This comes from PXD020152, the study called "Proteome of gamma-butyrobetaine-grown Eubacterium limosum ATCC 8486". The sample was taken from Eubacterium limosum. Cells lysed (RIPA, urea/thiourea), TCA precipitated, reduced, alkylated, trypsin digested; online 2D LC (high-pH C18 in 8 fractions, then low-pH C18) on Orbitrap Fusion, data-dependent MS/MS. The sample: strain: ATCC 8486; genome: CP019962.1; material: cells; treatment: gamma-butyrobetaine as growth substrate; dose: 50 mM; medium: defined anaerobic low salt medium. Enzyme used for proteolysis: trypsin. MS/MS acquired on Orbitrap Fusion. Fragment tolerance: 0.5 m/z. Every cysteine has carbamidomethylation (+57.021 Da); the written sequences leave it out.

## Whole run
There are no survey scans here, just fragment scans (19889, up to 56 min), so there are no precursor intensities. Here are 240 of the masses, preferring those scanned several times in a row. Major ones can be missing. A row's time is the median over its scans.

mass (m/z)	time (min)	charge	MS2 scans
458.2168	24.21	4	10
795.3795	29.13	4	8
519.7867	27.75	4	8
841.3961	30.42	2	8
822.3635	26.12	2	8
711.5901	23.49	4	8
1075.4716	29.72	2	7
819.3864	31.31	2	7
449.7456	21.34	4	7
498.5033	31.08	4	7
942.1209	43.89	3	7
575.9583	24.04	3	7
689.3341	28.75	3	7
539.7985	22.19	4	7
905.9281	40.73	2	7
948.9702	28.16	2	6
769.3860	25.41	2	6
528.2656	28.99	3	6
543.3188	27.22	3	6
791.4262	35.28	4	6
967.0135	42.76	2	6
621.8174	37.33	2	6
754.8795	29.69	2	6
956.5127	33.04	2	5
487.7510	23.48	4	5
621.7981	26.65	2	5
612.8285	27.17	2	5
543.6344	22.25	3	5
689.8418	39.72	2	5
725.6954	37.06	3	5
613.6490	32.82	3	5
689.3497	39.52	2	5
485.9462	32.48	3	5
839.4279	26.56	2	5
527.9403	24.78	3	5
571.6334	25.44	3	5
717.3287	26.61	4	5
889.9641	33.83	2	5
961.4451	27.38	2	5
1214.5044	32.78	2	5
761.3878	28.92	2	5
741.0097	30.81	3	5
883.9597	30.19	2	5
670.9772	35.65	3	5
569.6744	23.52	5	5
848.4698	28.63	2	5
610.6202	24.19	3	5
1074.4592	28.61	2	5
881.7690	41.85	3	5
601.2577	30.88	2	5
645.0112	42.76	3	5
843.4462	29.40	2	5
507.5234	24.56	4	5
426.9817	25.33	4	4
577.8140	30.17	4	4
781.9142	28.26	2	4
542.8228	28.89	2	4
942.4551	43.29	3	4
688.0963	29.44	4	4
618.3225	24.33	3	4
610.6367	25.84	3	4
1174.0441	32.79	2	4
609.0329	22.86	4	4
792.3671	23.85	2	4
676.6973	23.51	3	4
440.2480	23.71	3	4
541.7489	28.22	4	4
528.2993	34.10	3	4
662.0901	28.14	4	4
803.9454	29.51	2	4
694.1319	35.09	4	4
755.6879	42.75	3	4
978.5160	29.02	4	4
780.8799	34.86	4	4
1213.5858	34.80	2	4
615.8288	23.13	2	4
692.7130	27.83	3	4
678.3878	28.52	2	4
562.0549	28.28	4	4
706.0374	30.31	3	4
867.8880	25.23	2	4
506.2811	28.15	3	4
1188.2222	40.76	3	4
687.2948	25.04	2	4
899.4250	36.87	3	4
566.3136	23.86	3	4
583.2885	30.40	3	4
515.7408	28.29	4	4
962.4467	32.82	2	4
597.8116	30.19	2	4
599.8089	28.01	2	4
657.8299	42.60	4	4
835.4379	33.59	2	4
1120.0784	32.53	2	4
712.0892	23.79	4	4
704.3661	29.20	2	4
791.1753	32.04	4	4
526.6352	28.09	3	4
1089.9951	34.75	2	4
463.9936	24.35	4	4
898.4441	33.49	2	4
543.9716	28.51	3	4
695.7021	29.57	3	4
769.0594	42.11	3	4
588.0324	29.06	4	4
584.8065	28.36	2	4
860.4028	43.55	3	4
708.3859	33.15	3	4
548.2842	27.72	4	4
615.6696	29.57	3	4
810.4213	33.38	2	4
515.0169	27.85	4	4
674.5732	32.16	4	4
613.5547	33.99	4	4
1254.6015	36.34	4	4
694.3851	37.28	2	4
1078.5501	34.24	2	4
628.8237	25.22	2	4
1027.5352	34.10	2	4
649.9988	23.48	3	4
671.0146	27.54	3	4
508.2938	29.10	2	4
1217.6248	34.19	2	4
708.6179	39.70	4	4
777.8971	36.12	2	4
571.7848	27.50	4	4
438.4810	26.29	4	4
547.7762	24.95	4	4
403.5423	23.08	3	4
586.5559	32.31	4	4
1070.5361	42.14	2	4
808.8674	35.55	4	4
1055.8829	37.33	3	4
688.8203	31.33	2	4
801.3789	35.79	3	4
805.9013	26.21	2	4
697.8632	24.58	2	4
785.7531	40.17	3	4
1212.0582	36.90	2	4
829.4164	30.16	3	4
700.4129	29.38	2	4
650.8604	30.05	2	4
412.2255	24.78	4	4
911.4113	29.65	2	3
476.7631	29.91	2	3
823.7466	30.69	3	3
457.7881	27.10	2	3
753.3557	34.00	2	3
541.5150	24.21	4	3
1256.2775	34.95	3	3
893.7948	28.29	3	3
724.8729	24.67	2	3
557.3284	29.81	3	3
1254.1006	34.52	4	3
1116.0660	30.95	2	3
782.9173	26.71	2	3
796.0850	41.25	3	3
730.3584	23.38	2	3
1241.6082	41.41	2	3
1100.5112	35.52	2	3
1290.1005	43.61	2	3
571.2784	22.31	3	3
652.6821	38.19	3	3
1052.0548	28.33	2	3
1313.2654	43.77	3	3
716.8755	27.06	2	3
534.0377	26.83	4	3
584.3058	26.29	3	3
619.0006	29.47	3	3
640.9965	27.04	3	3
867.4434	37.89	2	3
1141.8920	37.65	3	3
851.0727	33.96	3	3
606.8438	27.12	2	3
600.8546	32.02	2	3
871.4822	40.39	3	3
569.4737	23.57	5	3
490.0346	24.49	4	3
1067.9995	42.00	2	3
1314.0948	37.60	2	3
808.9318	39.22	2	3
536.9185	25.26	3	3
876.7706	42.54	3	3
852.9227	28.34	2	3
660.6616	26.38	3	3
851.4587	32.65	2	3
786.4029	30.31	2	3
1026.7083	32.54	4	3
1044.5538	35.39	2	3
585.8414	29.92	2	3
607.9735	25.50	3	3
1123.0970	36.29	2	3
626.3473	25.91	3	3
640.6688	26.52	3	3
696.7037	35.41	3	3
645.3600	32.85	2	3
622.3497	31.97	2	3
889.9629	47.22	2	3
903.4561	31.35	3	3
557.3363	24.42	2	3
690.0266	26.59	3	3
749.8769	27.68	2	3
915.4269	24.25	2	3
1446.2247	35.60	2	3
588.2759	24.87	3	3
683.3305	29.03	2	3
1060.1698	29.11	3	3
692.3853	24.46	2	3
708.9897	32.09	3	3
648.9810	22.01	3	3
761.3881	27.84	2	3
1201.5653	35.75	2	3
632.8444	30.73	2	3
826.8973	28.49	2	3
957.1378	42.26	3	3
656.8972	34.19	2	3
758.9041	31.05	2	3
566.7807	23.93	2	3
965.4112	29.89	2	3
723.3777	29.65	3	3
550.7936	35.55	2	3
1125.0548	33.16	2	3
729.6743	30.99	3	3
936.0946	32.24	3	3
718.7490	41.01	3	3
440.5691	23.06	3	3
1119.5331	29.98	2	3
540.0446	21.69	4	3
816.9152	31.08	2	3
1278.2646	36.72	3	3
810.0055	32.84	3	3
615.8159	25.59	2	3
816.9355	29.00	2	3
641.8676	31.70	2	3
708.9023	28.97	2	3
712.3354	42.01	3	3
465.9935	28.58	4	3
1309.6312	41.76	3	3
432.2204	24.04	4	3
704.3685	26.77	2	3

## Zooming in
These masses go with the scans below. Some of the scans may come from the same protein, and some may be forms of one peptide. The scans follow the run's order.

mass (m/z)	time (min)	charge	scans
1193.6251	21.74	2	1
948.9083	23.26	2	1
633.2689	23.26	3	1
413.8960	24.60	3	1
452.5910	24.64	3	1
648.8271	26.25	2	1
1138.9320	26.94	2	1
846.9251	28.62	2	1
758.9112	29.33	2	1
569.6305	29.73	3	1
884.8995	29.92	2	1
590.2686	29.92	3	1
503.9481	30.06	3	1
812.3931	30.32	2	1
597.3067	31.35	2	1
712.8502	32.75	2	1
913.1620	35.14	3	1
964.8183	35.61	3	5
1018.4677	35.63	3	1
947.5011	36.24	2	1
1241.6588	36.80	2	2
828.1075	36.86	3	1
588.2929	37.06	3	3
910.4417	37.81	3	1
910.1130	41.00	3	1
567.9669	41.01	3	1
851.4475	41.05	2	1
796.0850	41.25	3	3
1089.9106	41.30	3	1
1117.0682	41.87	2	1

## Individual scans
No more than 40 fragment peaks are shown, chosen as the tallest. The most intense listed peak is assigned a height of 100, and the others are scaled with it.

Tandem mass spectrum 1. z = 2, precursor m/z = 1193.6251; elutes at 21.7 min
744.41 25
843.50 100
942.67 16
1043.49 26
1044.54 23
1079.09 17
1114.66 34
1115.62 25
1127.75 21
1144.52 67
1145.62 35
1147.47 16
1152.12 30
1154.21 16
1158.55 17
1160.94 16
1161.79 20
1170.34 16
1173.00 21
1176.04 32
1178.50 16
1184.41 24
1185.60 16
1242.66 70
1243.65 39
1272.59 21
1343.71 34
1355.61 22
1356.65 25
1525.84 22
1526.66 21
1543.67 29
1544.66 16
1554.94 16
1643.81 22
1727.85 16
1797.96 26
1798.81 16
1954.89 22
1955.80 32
Ranked matches:
1) DNIFVAGDAQLGAATVVQAIADAR, very strong
Fragment ions:
ion	m/z
y8	843.50
y13	1242.66
b11	1144.52
y13 iso1	1243.65
b11 iso1	1145.62
y11	1114.66
b14	1343.71
b20 iso1	1955.80
b16	1543.67
y19	1797.96
y10	1043.49
y7	744.41
y11 iso1	1115.62
b20	1954.89
b16-18	1525.84
y14	1355.61
b13	1272.59
b16-18 iso1	1526.66
y22^2	1079.09
y9	942.67
y16	1554.94
y19 iso1	1798.81
b16 iso1	1544.66

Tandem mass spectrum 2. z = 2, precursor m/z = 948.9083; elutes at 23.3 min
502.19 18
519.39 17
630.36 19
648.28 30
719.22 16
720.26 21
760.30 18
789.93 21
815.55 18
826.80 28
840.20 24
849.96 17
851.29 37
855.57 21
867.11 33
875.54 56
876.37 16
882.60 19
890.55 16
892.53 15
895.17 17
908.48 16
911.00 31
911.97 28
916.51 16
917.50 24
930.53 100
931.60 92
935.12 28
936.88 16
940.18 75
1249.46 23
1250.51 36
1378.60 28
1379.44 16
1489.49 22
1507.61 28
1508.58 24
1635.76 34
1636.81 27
Ranked matches:
1) AVMAEETSETEAEEKNE, strong
Fragment ions:
ion	m/z
precursor-18^2	940.18
b16^2	875.54
b15	1635.76
y5	648.28
b13	1378.60
b14	1507.61
b15 iso1	1636.81
b14 iso1	1508.58
b12 or y11-17	1249.46
y5-18	630.36
b5	502.19
y4	519.39
y6	719.22
b13 iso1	1379.44

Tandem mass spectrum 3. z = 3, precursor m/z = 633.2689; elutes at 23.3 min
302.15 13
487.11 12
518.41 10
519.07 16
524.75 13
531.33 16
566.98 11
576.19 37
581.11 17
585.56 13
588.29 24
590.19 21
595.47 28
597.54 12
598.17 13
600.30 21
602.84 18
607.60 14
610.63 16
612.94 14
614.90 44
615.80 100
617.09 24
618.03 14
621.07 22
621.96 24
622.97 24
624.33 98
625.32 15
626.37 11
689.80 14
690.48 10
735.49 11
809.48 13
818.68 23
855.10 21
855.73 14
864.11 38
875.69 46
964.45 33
Ranked matches: unknown

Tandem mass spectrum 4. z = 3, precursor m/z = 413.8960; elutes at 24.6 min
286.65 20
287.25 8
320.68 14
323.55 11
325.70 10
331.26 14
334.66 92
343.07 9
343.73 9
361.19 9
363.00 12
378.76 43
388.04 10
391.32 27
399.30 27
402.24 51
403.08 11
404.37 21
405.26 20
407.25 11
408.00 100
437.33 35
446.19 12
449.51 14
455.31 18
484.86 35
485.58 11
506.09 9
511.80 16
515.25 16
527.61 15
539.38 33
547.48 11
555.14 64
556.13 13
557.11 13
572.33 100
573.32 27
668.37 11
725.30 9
Ranked matches:
1) HSEGSGLGLAIAK, very strong
Fragment ions:
ion	m/z
precursor-18^3	408.00
y6	572.33
b7^2	334.66
b6	555.14
y4	402.24
y6 iso1	573.32
y6^2	286.65
b10^2	455.31
b11^2	511.80
y5	515.25
y3	331.26
b6 iso1	556.13
y4 iso1	403.08
b12^2	547.48
y7-17 or b7	668.37
y7^2	343.73
b8	725.30

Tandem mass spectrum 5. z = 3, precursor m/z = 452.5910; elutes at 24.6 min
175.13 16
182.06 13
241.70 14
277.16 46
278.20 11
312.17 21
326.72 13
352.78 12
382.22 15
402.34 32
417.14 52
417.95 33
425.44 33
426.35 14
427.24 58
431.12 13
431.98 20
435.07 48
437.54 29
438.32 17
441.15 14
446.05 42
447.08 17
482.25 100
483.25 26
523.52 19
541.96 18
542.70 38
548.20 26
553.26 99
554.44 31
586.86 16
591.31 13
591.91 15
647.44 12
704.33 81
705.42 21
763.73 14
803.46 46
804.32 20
Ranked matches:
1) RLYDVGVAGIHR, moderate
2) RIYDVGVAGIHR, very weak
Mass alone cannot separate the I and L versions.
Fragment ions under the best match:
ion	m/z
y4	482.25
y5	553.26
b6	704.33
y5^2	277.16
b7	803.46
b7^2	402.34
y5 iso1	554.44
y4 iso1	483.25
b4	548.20
y2	312.17
b6 iso1	705.42
b7 iso1	804.32
y1	175.13
y4^2	241.70
y6^2	326.72
b11^2 or y11-18^2	591.31
b6^2	352.78
b5	647.44

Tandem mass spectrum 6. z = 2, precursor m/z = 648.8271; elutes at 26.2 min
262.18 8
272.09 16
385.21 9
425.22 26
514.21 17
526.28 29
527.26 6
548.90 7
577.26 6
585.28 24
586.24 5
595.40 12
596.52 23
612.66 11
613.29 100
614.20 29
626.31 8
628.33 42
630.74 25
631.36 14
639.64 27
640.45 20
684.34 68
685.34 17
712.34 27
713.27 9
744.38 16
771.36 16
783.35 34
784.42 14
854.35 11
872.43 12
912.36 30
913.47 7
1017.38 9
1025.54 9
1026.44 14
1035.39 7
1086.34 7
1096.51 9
Ranked matches:
1) AEALEAVSTYSR, very strong
Fragment ions:
ion	m/z
y5	613.29
b7	684.34
y7	783.35
y8	912.36
y5 iso1	614.20
y4	526.28
precursor-18^2	639.64
y6	712.34
y3	425.22
b6	585.28
b5	514.21
b7 iso1	685.34
b3	272.09
b8	771.36
y7 iso1	784.42
b9	872.43
b9-18	854.35
y10	1096.51
b4	385.21
b10-18	1017.38
y9	1025.54
y6 iso1	713.27
y2	262.18
y8 iso1	913.47
b10	1035.39
y10^2	548.90
y4 iso1	527.26
b6 iso1	586.24

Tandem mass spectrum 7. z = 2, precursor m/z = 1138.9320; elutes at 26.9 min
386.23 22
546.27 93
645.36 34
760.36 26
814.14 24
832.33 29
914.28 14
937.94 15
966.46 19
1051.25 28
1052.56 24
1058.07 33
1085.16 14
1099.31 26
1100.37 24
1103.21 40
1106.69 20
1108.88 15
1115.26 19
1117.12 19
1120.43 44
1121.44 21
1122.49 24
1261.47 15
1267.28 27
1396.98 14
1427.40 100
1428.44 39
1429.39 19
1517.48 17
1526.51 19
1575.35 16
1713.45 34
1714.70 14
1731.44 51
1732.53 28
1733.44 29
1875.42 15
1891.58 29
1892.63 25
Ranked matches:
1) CLECSTVCESCMDVCPNR, very strong
Fragment ions:
ion	m/z
y11	1427.40
y4	546.27
b14	1731.44
y11 iso1	1428.44
y5	645.36
b14-18	1713.45
b15	1891.58
b7-18	832.33
y8	1051.25
b14 iso1	1732.53
y10	1267.28
y6	760.36
b15 iso1	1892.63
y13^2	814.14
y3	386.23
y12	1526.51
b12	1517.48
y15^2	937.94
y14	1714.70

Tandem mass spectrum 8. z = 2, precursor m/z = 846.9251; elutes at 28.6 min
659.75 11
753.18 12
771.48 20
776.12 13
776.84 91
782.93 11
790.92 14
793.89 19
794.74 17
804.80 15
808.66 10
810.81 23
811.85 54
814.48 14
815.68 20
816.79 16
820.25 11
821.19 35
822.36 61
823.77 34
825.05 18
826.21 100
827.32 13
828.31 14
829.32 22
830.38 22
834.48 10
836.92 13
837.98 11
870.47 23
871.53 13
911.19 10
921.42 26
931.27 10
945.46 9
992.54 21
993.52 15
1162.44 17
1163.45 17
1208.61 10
Ranked matches: unidentified

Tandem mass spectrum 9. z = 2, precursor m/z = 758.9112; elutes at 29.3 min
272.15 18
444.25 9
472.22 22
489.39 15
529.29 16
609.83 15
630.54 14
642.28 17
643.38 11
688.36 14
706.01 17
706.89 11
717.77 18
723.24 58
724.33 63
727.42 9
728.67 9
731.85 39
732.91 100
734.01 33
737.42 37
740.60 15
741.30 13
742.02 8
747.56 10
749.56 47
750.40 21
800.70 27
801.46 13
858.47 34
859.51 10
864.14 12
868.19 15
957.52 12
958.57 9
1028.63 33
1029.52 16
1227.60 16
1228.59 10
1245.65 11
Ranked matches:
1) FGANVAVVETGSIPR, very strong
Fragment ions:
ion	m/z
precursor-18^2	749.56
y8	858.47
y10	1028.63
b5-17 or y4	472.22
y2	272.15
b7-17	642.28
b13-18	1227.60
y5	529.29
y10 iso1	1029.52
b5	489.39
y6	630.54
b8-17 or y7-18	741.30
y9	957.52
b13	1245.65
y8 iso1	859.51

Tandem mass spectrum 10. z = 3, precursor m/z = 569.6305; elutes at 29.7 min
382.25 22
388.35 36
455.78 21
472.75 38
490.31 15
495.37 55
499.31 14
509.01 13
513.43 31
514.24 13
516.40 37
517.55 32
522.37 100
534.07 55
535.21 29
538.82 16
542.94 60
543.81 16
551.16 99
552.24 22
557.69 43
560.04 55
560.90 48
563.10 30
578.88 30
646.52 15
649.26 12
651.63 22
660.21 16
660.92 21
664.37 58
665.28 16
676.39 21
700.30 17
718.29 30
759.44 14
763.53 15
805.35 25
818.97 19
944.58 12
Ranked matches:
1) ELRN[+0.9840]GFPEVIYSPGK, strong
Fragment ions:
ion	m/z
b9^2	522.37
y5	551.16
y6	664.37
y9^2	495.37
b8^2	472.75
y4	388.35
b6	718.29
b10^2	578.88
y5 iso1	552.24
y7^2 or b3-17	382.25
b6-18	700.30
b11^2	660.21
y6 iso1	665.28
y7	763.53
b8	944.58

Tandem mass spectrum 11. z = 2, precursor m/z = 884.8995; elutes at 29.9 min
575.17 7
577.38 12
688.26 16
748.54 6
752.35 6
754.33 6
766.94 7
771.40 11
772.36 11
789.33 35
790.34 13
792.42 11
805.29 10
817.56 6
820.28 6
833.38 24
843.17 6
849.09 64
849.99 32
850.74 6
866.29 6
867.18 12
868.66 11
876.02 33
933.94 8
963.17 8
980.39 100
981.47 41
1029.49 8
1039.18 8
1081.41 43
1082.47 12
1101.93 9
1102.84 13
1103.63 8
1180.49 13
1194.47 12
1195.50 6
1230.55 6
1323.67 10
Ranked matches:
1) NAMEELTPMYQEANK, very strong
Fragment ions:
ion	m/z
y8	980.39
y9	1081.41
y8 iso1	981.47
b7	789.33
precursor-18^2	876.02
b6	688.26
b7 iso1	790.34
b10	1180.49
y9 iso1	1082.47
y10	1194.47
y13^2	792.42
b7-17	772.36
y11	1323.67
b5	575.17
y10 iso1	1195.50
y6	752.35
y7-17	866.29

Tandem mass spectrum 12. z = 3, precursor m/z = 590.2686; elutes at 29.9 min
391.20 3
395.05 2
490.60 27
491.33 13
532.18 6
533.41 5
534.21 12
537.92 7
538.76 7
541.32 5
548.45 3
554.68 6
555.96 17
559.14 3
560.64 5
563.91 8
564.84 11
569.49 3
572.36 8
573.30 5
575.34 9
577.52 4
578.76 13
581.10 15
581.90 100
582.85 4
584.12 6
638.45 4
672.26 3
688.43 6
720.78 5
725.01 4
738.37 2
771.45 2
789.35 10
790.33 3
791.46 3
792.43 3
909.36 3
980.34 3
Same neutral mass as scan 11, in a different charge state and at about the same time. Recurring here: that scan's b5, b6, b7 and y13^2.
Ranked matches:
1) NAMEELTPMYQEANK, strong
Fragment ions:
ion	m/z
b10-18^2	581.90
y8^2	490.60
b7	789.35
b5	575.34
y5-17	572.36
b6	688.43
y9^2	541.32
y13^2	792.43
b7 iso1	790.33
b7-18	771.45

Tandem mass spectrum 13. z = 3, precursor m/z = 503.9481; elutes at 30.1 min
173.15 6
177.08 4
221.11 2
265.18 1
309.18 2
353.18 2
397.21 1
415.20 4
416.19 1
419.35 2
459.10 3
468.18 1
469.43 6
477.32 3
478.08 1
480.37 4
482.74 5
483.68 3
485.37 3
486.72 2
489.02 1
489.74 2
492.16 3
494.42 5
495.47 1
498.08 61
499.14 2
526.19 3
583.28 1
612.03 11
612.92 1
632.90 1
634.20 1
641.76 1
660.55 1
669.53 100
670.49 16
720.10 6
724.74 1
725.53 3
Ranked matches:
1) ATDGDIVHLSQIIK, very strong
Fragment ions:
ion	m/z
y12^2	669.53
precursor-18^3	498.08
y11^2	612.03
y13^2	720.10
y8^2	469.43
b2	173.15

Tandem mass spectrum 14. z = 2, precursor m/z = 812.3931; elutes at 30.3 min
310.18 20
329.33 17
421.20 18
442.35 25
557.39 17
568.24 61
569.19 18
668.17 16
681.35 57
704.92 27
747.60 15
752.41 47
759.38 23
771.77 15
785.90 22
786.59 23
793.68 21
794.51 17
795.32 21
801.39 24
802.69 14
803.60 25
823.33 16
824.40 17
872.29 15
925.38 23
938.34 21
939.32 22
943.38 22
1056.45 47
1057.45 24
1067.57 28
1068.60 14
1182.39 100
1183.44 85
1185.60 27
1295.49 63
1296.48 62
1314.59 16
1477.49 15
Ranked matches:
1) SGALLDEDAAIEEYK, very strong
Fragment ions:
ion	m/z
y10	1182.39
y10 iso1	1183.44
y11	1295.49
y11 iso1	1296.48
y4	568.24
y5	681.35
b11	1056.45
y6	752.41
y9	1067.57
b12	1185.60
y12^2	704.92
b5	442.35
precursor-18^2	803.60
b8	801.39
b11 iso1	1057.45
b10-18	925.38
b10	943.38
y8	938.34
y2	310.18
y3-18	421.20
y4 iso1	569.19
b6	557.39
b4	329.33
y7	823.33
b13	1314.59
b14	1477.49
b9	872.29
y9 iso1	1068.60

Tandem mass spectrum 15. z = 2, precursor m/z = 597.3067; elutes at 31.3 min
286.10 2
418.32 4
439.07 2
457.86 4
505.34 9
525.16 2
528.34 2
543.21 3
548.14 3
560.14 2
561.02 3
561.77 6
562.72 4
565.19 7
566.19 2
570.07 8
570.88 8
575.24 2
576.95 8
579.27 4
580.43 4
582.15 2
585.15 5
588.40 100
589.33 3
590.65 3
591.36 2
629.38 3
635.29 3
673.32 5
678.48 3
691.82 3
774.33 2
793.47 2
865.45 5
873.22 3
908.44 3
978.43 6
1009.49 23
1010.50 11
Ranked matches:
1) ALTDDLFEAAK, very strong
Fragment ions:
ion	m/z
precursor-18^2	588.40
y9	1009.49
y9 iso1	1010.50
y9^2	505.34
y5	565.19
y4	418.32
b6	629.38
y8	908.44
y6	678.48
y7	793.47
b3	286.10
y5 iso1	566.19

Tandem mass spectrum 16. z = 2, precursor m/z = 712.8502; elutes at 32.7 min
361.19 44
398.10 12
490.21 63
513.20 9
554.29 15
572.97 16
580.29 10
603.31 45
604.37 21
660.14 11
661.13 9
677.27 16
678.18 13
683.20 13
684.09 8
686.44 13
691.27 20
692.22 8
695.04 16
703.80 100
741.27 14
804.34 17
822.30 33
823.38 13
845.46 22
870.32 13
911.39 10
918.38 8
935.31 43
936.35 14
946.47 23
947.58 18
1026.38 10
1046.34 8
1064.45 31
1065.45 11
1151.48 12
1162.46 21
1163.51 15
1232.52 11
Ranked matches:
1) DFSETEIIESVR, very strong
Fragment ions:
ion	m/z
precursor-18^2	703.80
y4	490.21
y5	603.31
y3	361.19
b8	935.31
b7	822.30
b9	1064.45
y8	946.47
y7	845.46
y10	1162.46
y5 iso1	604.37
b6-18	691.27
y8 iso1	947.58
b7-18	804.34
y10 iso1	1163.51
b8 iso1	936.35
b7 iso1	823.38
b10	1151.48
b9 iso1	1065.45
b11-18	1232.52
b5	580.29
b9-18	1046.34
b8-17	918.38

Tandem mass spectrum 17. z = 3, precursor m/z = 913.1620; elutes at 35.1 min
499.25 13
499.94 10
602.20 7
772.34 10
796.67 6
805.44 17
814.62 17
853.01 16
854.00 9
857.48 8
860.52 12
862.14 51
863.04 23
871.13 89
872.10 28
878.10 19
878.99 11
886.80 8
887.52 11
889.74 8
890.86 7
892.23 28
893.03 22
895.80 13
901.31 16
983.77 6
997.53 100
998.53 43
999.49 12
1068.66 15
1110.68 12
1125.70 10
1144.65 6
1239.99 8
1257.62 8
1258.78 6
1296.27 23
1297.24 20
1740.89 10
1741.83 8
Ranked matches:
1) VRLEGNVIDASIGDSTLPQGINDIIK, strong
Fragment ions:
ion	m/z
y9	997.53
b17^2	871.13
b17-18^2	862.14
y9 iso1	998.53
b25^2	1296.27
b16^2	814.62
b16-18^2	805.44
b21^2	1068.66
y9^2 or b9^2	499.25
y10	1110.68
y7	772.34
b22^2	1125.70
b17	1740.89
b24^2	1239.99
y5	602.20
b19^2	983.77

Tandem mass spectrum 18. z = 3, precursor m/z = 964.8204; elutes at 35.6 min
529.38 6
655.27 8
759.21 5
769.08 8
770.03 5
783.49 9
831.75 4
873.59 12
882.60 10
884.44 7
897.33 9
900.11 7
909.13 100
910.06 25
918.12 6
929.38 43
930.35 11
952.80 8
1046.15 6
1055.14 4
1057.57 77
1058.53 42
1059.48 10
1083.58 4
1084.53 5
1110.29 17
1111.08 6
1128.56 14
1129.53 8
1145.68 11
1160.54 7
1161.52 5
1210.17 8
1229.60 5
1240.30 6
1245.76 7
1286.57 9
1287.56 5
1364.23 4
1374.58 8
Ranked matches: unknown

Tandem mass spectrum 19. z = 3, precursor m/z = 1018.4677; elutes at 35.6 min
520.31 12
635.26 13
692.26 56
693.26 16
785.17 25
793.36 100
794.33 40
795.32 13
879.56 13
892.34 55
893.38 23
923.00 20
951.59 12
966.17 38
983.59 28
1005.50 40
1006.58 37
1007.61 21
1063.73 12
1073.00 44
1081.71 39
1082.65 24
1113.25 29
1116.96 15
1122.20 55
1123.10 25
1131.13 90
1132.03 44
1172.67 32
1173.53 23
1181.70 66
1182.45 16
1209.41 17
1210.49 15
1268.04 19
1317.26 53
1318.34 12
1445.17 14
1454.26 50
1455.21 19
Ranked matches:
1) FTLYHTLSDFEDSSNSGFLVTGDNCVK, strong
Fragment ions:
ion	m/z
y7	793.36
b20^2	1131.13
b21^2	1181.70
y6	692.26
y8	892.34
b20-18^2	1122.20
y9	1005.50
y7 iso1	794.33
b19^2	1081.71
b21-18^2	1172.67
y8 iso1	893.38
b16^2	923.00
b23^2	1268.04
y11	1209.41
y6 iso1	693.26
y11 iso1	1210.49
y5	635.26
b15^2	879.56
b17^2	951.59
y4	520.31

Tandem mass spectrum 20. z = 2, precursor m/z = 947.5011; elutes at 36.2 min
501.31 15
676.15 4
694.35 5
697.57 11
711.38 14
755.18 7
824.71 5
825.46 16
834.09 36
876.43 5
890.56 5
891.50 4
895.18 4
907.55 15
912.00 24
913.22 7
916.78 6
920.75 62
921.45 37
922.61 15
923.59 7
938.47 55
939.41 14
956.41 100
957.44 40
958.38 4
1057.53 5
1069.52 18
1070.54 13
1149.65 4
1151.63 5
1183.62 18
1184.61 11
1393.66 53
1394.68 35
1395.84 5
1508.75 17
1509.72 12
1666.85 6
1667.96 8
Ranked matches:
1) NISADPLNIPAEELLER, strong
Fragment ions:
ion	m/z
y8	956.41
y12	1393.66
y8 iso1	957.44
b9-17	921.45
y15^2	834.09
y12 iso1	1394.68
y10	1183.62
y9	1069.52
y13	1508.75
b8	825.46
b9-17 iso1	922.61
b5	501.31
b7	711.38
y9 iso1	1070.54
y13 iso1	1509.72
y10 iso1	1184.61
y12^2	697.57
y15 iso1	1667.96
y15	1666.85
b7-17	694.35
y16^2	890.56

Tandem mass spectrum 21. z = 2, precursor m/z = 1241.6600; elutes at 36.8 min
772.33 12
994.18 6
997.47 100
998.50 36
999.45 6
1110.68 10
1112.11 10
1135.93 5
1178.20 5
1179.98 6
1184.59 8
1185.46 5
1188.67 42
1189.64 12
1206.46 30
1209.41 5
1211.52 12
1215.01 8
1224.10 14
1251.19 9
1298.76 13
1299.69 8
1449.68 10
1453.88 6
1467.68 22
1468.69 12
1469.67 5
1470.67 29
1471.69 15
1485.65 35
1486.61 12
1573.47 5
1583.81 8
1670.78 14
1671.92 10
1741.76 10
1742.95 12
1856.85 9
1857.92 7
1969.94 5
Compared with scan 17, the neutral mass is about 255.16 Da lighter. The peaks in common include that scan's y7, y9 and y10. Shifted by that mass: scan 17's b17 to 1485.65 (b15 here).
Ranked matches:
1) LEGNVIDASIGDSTLPQGINDIIK, very strong
Fragment ions:
ion	m/z
y9	997.47
y9 iso1	998.50
b15	1485.65
y14	1470.67
b15-18	1467.68
y14 iso1	1471.69
y16	1670.78
y12	1298.76
y17 iso1	1742.95
y7	772.33
y11	1211.52
b15-18 iso1	1468.69
b15 iso1	1486.61
y10	1110.68
y16 iso1	1671.92
y17	1741.76
y18	1856.85
b12	1184.59
y12 iso1	1299.69
y15	1583.81
y18 iso1	1857.92
b12 iso1	1185.46
y19	1969.94

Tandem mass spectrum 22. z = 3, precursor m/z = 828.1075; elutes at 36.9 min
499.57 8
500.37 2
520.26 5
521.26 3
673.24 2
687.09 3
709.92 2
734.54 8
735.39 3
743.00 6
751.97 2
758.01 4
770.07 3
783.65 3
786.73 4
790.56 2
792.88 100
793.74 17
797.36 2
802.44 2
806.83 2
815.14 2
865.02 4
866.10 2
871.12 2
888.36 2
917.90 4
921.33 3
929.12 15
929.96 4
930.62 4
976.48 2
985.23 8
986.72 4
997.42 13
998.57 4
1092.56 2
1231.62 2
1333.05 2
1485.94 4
Relative to scan 17, this peptide measures about 255.16 Da lighter. Recurring here: that scan's y9. Moved by the same mass, divided by the ion's charge: scan 17's b16^2 to 687.09 (b14^2 here), b17 to 1485.94 (b15 here).
Ranked matches:
1) LEGNVIDASIGDSTLPQGINDIIK, strong
Fragment ions:
ion	m/z
y15^2	792.88
y18^2	929.12
y9	997.42
y9^2	499.57
y19^2	985.23
b15-18^2	734.54
b15	1485.94
y9 iso1	998.57
b14^2	687.09
y19-18^2	976.48

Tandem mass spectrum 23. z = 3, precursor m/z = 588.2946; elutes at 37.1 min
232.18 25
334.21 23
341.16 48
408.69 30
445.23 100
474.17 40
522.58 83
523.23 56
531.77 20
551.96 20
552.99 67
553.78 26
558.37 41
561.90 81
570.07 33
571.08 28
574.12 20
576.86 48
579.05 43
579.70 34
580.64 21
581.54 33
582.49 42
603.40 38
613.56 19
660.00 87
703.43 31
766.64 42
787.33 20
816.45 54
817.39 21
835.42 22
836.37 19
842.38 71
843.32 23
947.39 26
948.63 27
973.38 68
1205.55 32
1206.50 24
Ranked matches:
1) LPSEFELMEELNVGR, very strong
Fragment ions:
ion	m/z
y4	445.23
b11^2	660.00
y7 or b7	816.45
b13^2	766.64
precursor-18^3	582.49
y5	558.37
y8^2 or b8^2	474.17
b10^2	603.40
b10	1205.55
b6	703.43
y7^2 or b7^2	408.69
b8 or y8	947.39
y2	232.18
b10 iso1	1206.50

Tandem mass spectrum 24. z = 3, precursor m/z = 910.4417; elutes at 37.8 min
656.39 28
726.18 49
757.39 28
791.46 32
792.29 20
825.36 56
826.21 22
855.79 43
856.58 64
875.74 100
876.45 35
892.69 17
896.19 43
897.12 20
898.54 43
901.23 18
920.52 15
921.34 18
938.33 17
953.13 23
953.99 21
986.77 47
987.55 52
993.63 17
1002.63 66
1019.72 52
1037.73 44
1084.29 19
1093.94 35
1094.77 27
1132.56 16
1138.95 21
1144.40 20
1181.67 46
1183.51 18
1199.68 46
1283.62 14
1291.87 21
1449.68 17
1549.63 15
Ranked matches:
1) DVTQVLTYVEN[+0.9840]GEVDAGLVYETDAK, strong
Fragment ions:
ion	m/z
b19^2	1002.63
y7	825.36
b9	1019.72
y6	726.18
y18^2	986.77
y11	1181.67
y19^2	1037.73
b17^2	896.19
y16^2	855.79
y20^2	1093.94
y15^2	791.46
b7	757.39
b6	656.39
b18^2	953.13
y7 iso1	826.21
b20^2	1084.29
y8-17	921.34
y8	938.33
b19-18^2	993.63
b13	1449.68
b8	920.52

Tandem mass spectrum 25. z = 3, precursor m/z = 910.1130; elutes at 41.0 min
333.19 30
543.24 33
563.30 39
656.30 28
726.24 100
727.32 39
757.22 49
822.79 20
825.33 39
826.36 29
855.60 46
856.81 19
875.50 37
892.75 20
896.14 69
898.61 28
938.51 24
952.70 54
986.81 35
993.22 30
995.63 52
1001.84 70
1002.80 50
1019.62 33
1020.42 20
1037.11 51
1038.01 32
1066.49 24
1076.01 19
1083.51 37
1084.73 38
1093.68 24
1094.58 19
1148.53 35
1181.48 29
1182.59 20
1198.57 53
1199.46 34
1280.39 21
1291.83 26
Relative to scan 24, the neutral mass is about 0.99 Da lighter. Shared peaks include that scan's b18^2, y6, y7, y8, y11, y16^2, y18^2 and y20^2.
Ranked matches:
1) DVTQVLTYVENGEVDAGLVYETDAK, very strong
Fragment ions:
ion	m/z
y6	726.24
b19^2	1001.84
b17^2	896.14
b18^2	952.70
b22^2	1198.57
y9	995.63
y19^2	1037.11
b7	757.22
y16^2	855.60
y6 iso1	727.32
y7	825.33
y5	563.30
b20^2	1083.51
b10	1148.53
y18^2	986.81
b9	1019.62
b5	543.24
y3	333.19
b19-18^2	993.22
y11	1181.48
b6	656.30
b24^2	1291.83
y10	1066.49
y20^2	1093.68
y8	938.51
y12	1280.39
b15-18^2	822.79
b9 iso1	1020.42
y11 iso1	1182.59

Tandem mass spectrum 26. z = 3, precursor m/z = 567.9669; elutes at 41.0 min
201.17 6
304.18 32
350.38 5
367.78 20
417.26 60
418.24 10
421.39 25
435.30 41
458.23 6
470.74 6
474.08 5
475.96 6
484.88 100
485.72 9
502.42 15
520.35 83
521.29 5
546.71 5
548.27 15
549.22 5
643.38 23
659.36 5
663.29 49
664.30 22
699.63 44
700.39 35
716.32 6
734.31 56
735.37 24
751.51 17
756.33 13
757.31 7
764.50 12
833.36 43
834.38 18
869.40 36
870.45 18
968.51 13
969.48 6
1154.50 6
Ranked matches:
1) SLEQIQGIVADMLER, very strong
Fragment ions:
ion	m/z
b9^2	484.88
b10^2	520.35
y3	417.26
y6	734.31
y5	663.29
b13^2	699.63
y7	833.36
b8^2	435.30
b8	869.40
y2	304.18
y6 iso1	735.37
b12^2	643.38
y5 iso1	664.30
y6^2	367.78
y7 iso1	834.38
b8 iso1	870.45
y13^2	751.51
y9^2	502.42
y4	548.27
b9	968.51
b7	756.33
b14^2	764.50
y3 iso1	418.24
b7 iso1	757.31
b9-18^2	475.96
b11	1154.50
b4	458.23
b2	201.17
y6-18	716.32
b9 iso1	969.48
y4 iso1	549.22

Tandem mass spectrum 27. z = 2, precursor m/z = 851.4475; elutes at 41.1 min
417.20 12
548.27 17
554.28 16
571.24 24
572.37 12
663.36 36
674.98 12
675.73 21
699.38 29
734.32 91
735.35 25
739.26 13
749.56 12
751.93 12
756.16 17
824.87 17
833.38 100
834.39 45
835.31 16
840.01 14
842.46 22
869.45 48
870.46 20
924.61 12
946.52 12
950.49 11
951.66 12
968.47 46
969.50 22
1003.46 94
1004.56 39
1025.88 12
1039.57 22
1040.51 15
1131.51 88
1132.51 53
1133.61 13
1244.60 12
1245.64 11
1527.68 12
The same neutral mass as scan 26, in a different charge state and at about the same time. Recurring here: that scan's b8, b9, y3, y4, y5, y6 and y7.
Ranked matches:
1) SLEQIQGIVADMLER, very strong
Fragment ions:
ion	m/z
y7	833.38
y9	1003.46
y6	734.32
y10	1131.51
y10 iso1	1132.51
b8	869.45
b9	968.47
y7 iso1	834.39
y9 iso1	1004.56
y5	663.36
b6	699.38
y6 iso1	735.35
b5	571.24
b9 iso1	969.50
precursor-18^2	842.46
b10	1039.57
b8 iso1	870.46
y4	548.27
b5-17	554.28
b10 iso1	1040.51
b7-17	739.26
y11	1244.60
y3	417.20
b14	1527.68
b5 iso1	572.37
y8	946.52
b9-18	950.49
y11 iso1	1245.64

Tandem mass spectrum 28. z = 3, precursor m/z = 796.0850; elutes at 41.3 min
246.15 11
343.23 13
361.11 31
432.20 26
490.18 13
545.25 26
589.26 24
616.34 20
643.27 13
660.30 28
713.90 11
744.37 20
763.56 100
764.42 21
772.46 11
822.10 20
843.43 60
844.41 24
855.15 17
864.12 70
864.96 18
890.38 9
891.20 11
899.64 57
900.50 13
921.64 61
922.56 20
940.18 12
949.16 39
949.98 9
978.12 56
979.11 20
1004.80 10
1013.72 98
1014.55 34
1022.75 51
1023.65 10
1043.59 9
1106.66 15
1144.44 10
Same neutral mass as scan 1, in a different charge state, but 20 min later. Recurring here: scan 1's b11, y7, y8 and y10.
Ranked matches:
1) DNIFVAGDAQLGAATVVQAIADAR, very strong
Fragment ions:
ion	m/z
b16-18^2	763.56
b21^2	1013.72
y18^2	864.12
b19^2	921.64
y8	843.43
y19^2	899.64
b20^2	978.12
y21^2	1022.75
y20^2	949.16
y3	361.11
b6	660.30
y4	432.20
y5	545.25
y8 iso1	844.41
b5	589.26
y6	616.34
y7	744.37
b17^2	822.10
y18-18^2	855.15
b23^2	1106.66
b6-17	643.27
b3 or y3-18	343.23
b4	490.18
y20-18^2	940.18
b15-18^2	713.90
y2	246.15
b16^2	772.46
b11	1144.44
y10	1043.59

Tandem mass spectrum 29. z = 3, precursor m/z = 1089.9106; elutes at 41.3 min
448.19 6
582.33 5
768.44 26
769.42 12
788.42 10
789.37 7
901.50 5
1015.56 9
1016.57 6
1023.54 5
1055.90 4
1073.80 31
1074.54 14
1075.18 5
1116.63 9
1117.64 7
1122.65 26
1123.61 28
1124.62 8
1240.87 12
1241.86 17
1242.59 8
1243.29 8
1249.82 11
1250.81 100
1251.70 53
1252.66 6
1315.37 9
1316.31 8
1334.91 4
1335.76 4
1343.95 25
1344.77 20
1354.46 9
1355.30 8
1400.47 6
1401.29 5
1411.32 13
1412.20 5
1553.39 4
Ranked matches:
1) AVQVALGEPSAVPAGQYAEEALTNLNLLDSVK, strong
Fragment ions:
ion	m/z
y24^2	1250.81
y20^2	1073.80
b8	768.44
b12	1122.65
y26^2	1343.95
y24-18^2	1241.86
b8 iso1	769.42
b25^2	1240.87
y7	788.42
y10	1116.63
y9	1015.56
b27^2	1354.46
y25^2	1315.37
y10 iso1	1117.64
y27^2	1400.47
y9 iso1	1016.57
y4	448.19
b6	582.33
b11	1023.54
y8	901.50
y26-18^2	1334.91

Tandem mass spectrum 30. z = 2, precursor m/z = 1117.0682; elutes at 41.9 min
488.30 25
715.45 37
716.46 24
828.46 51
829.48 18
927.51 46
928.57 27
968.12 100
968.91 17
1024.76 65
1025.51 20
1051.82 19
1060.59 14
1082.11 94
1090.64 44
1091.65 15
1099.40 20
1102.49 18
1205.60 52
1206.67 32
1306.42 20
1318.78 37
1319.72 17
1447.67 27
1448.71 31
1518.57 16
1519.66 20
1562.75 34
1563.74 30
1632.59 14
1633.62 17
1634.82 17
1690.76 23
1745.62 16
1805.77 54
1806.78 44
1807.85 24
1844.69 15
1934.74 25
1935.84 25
Ranked matches:
1) NAIENGADEIDYVINIVELK at M+1, strong
Fragment ions:
ion	m/z
y10	1205.60
y7	828.46
y8	927.51
y9	1090.64
y6	715.45
y11	1318.78
y13	1562.75
y10 iso1	1206.67
y12 iso1	1448.71
y13 iso1	1563.74
y12	1447.67
y8 iso1	928.57
y4	488.30
y15	1690.76
y7 iso1	829.48
y11 iso1	1319.72
y14	1633.62
y14 iso1	1634.82
y9 iso1	1091.65

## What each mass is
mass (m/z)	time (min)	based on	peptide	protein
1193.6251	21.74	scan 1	DNIFVAGDAQLGAATVVQAIADAR	Selenate reductase subunit YgfK (A0AAC9QXC5)
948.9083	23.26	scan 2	AVMAEETSETEAEEKNE	histidine kinase (A0AAC9W1I8)
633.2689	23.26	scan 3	no label	-
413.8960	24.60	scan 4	HSEGSGLGLAIAK	histidine kinase (A0AAC9W1I8)
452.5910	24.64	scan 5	RLYDVGVAGIHR (I or L uncertain)	1-(5-phosphoribosyl)-5-amino-4-imidazole-carboxylate carboxylase (A0AAC9W3G5)
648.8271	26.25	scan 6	AEALEAVSTYSR	Selenate reductase subunit YgfK (A0AAC9QXC5)
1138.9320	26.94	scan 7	CLECSTVCESCMDVCPNR	Selenate reductase subunit YgfK (A0AAC9QXC5)
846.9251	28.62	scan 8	no label	-
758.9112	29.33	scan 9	FGANVAVVETGSIPR	Radical SAM protein (A0AAC9QVB3)
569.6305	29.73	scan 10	ELRN[+0.9840]GFPEVIYSPGK	1-(5-phosphoribosyl)-5-amino-4-imidazole-carboxylate carboxylase (A0AAC9W3G5)
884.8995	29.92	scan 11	NAMEELTPMYQEANK	modA
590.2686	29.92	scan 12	NAMEELTPMYQEANK	modA
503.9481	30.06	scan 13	ATDGDIVHLSQIIK	GntR family transcriptional regulator (A0AAC9W3Y7)
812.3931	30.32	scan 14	SGALLDEDAAIEEYK	histidine kinase (A0AAC9W1I8)
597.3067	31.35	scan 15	ALTDDLFEAAK	histidine kinase (A0AAC9W1I8)
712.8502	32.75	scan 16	DFSETEIIESVR	Radical SAM protein (A0AAC9QVB3)
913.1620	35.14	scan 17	VRLEGNVIDASIGDSTLPQGINDIIK	Selenate reductase subunit YgfK (A0AAC9QXC5)
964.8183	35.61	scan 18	no label	-
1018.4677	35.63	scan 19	FTLYHTLSDFEDSSNSGFLVTGDNCVK	Selenate reductase subunit YgfK (A0AAC9QXC5)
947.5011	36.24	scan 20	NISADPLNIPAEELLER	histidine kinase (A0AAC9W1I8)
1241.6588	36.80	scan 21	LEGNVIDASIGDSTLPQGINDIIK	Selenate reductase subunit YgfK (A0AAC9QXC5)
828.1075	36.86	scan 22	LEGNVIDASIGDSTLPQGINDIIK	Selenate reductase subunit YgfK (A0AAC9QXC5)
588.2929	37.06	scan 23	LPSEFELMEELNVGR	GntR family transcriptional regulator (A0AAC9W3Y7)
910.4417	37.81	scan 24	DVTQVLTYVEN[+0.9840]GEVDAGLVYETDAK	modA
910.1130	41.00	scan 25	DVTQVLTYVENGEVDAGLVYETDAK	modA
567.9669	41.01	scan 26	SLEQIQGIVADMLER	1-(5-phosphoribosyl)-5-amino-4-imidazole-carboxylate carboxylase (A0AAC9W3G5)
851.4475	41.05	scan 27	SLEQIQGIVADMLER	1-(5-phosphoribosyl)-5-amino-4-imidazole-carboxylate carboxylase (A0AAC9W3G5)
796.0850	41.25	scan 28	DNIFVAGDAQLGAATVVQAIADAR	Selenate reductase subunit YgfK (A0AAC9QXC5)
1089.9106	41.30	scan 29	AVQVALGEPSAVPAGQYAEEALTNLNLLDSVK	modA
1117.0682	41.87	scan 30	NAIENGADEIDYVINIVELK at M+1	deoC

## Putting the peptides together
- Scans 1, 6, 7, 17, 19, 21, 22 and 28: 6 peptides of Selenate reductase subunit YgfK (B2M23_18870, A0AAC9QXC5). These scans cover residues 805-828, 837-848, 876-893 and 936-988 of its 998 residues.
- Scans 2, 4, 14, 15 and 20: 5 peptides of histidine kinase (B2M23_00505, A0AAC9W1I8). These scans cover residues 101-115, 573-583, 678-694, 703-715 and 751-767 of its 767 residues.
- Scans 5, 10, 26 and 27: 3 peptides of 1-(5-phosphoribosyl)-5-amino-4-imidazole-carboxylate carboxylase (B2M23_11060, A0AAC9W3G5). These scans cover residues 45-74 and 151-162 of its 249 residues.
- Scans 9 and 16: 2 peptides of Radical SAM protein (B2M23_13080, A0AAC9QVB3). These scans cover residues 97-108 and 289-303 of its 339 residues.
- Scans 11, 12, 24, 25 and 29: 3 peptides of Molybdate ABC transporter substrate-binding protein (modA, A0ABT5UMA7). These scans cover residues 50-64, 143-174 and 182-206 of its 266 residues.
- Scans 13 and 23: 2 peptides of GntR family transcriptional regulator (B2M23_15065, A0AAC9W3Y7). These scans cover residues 43-57 and 128-141 of its 238 residues.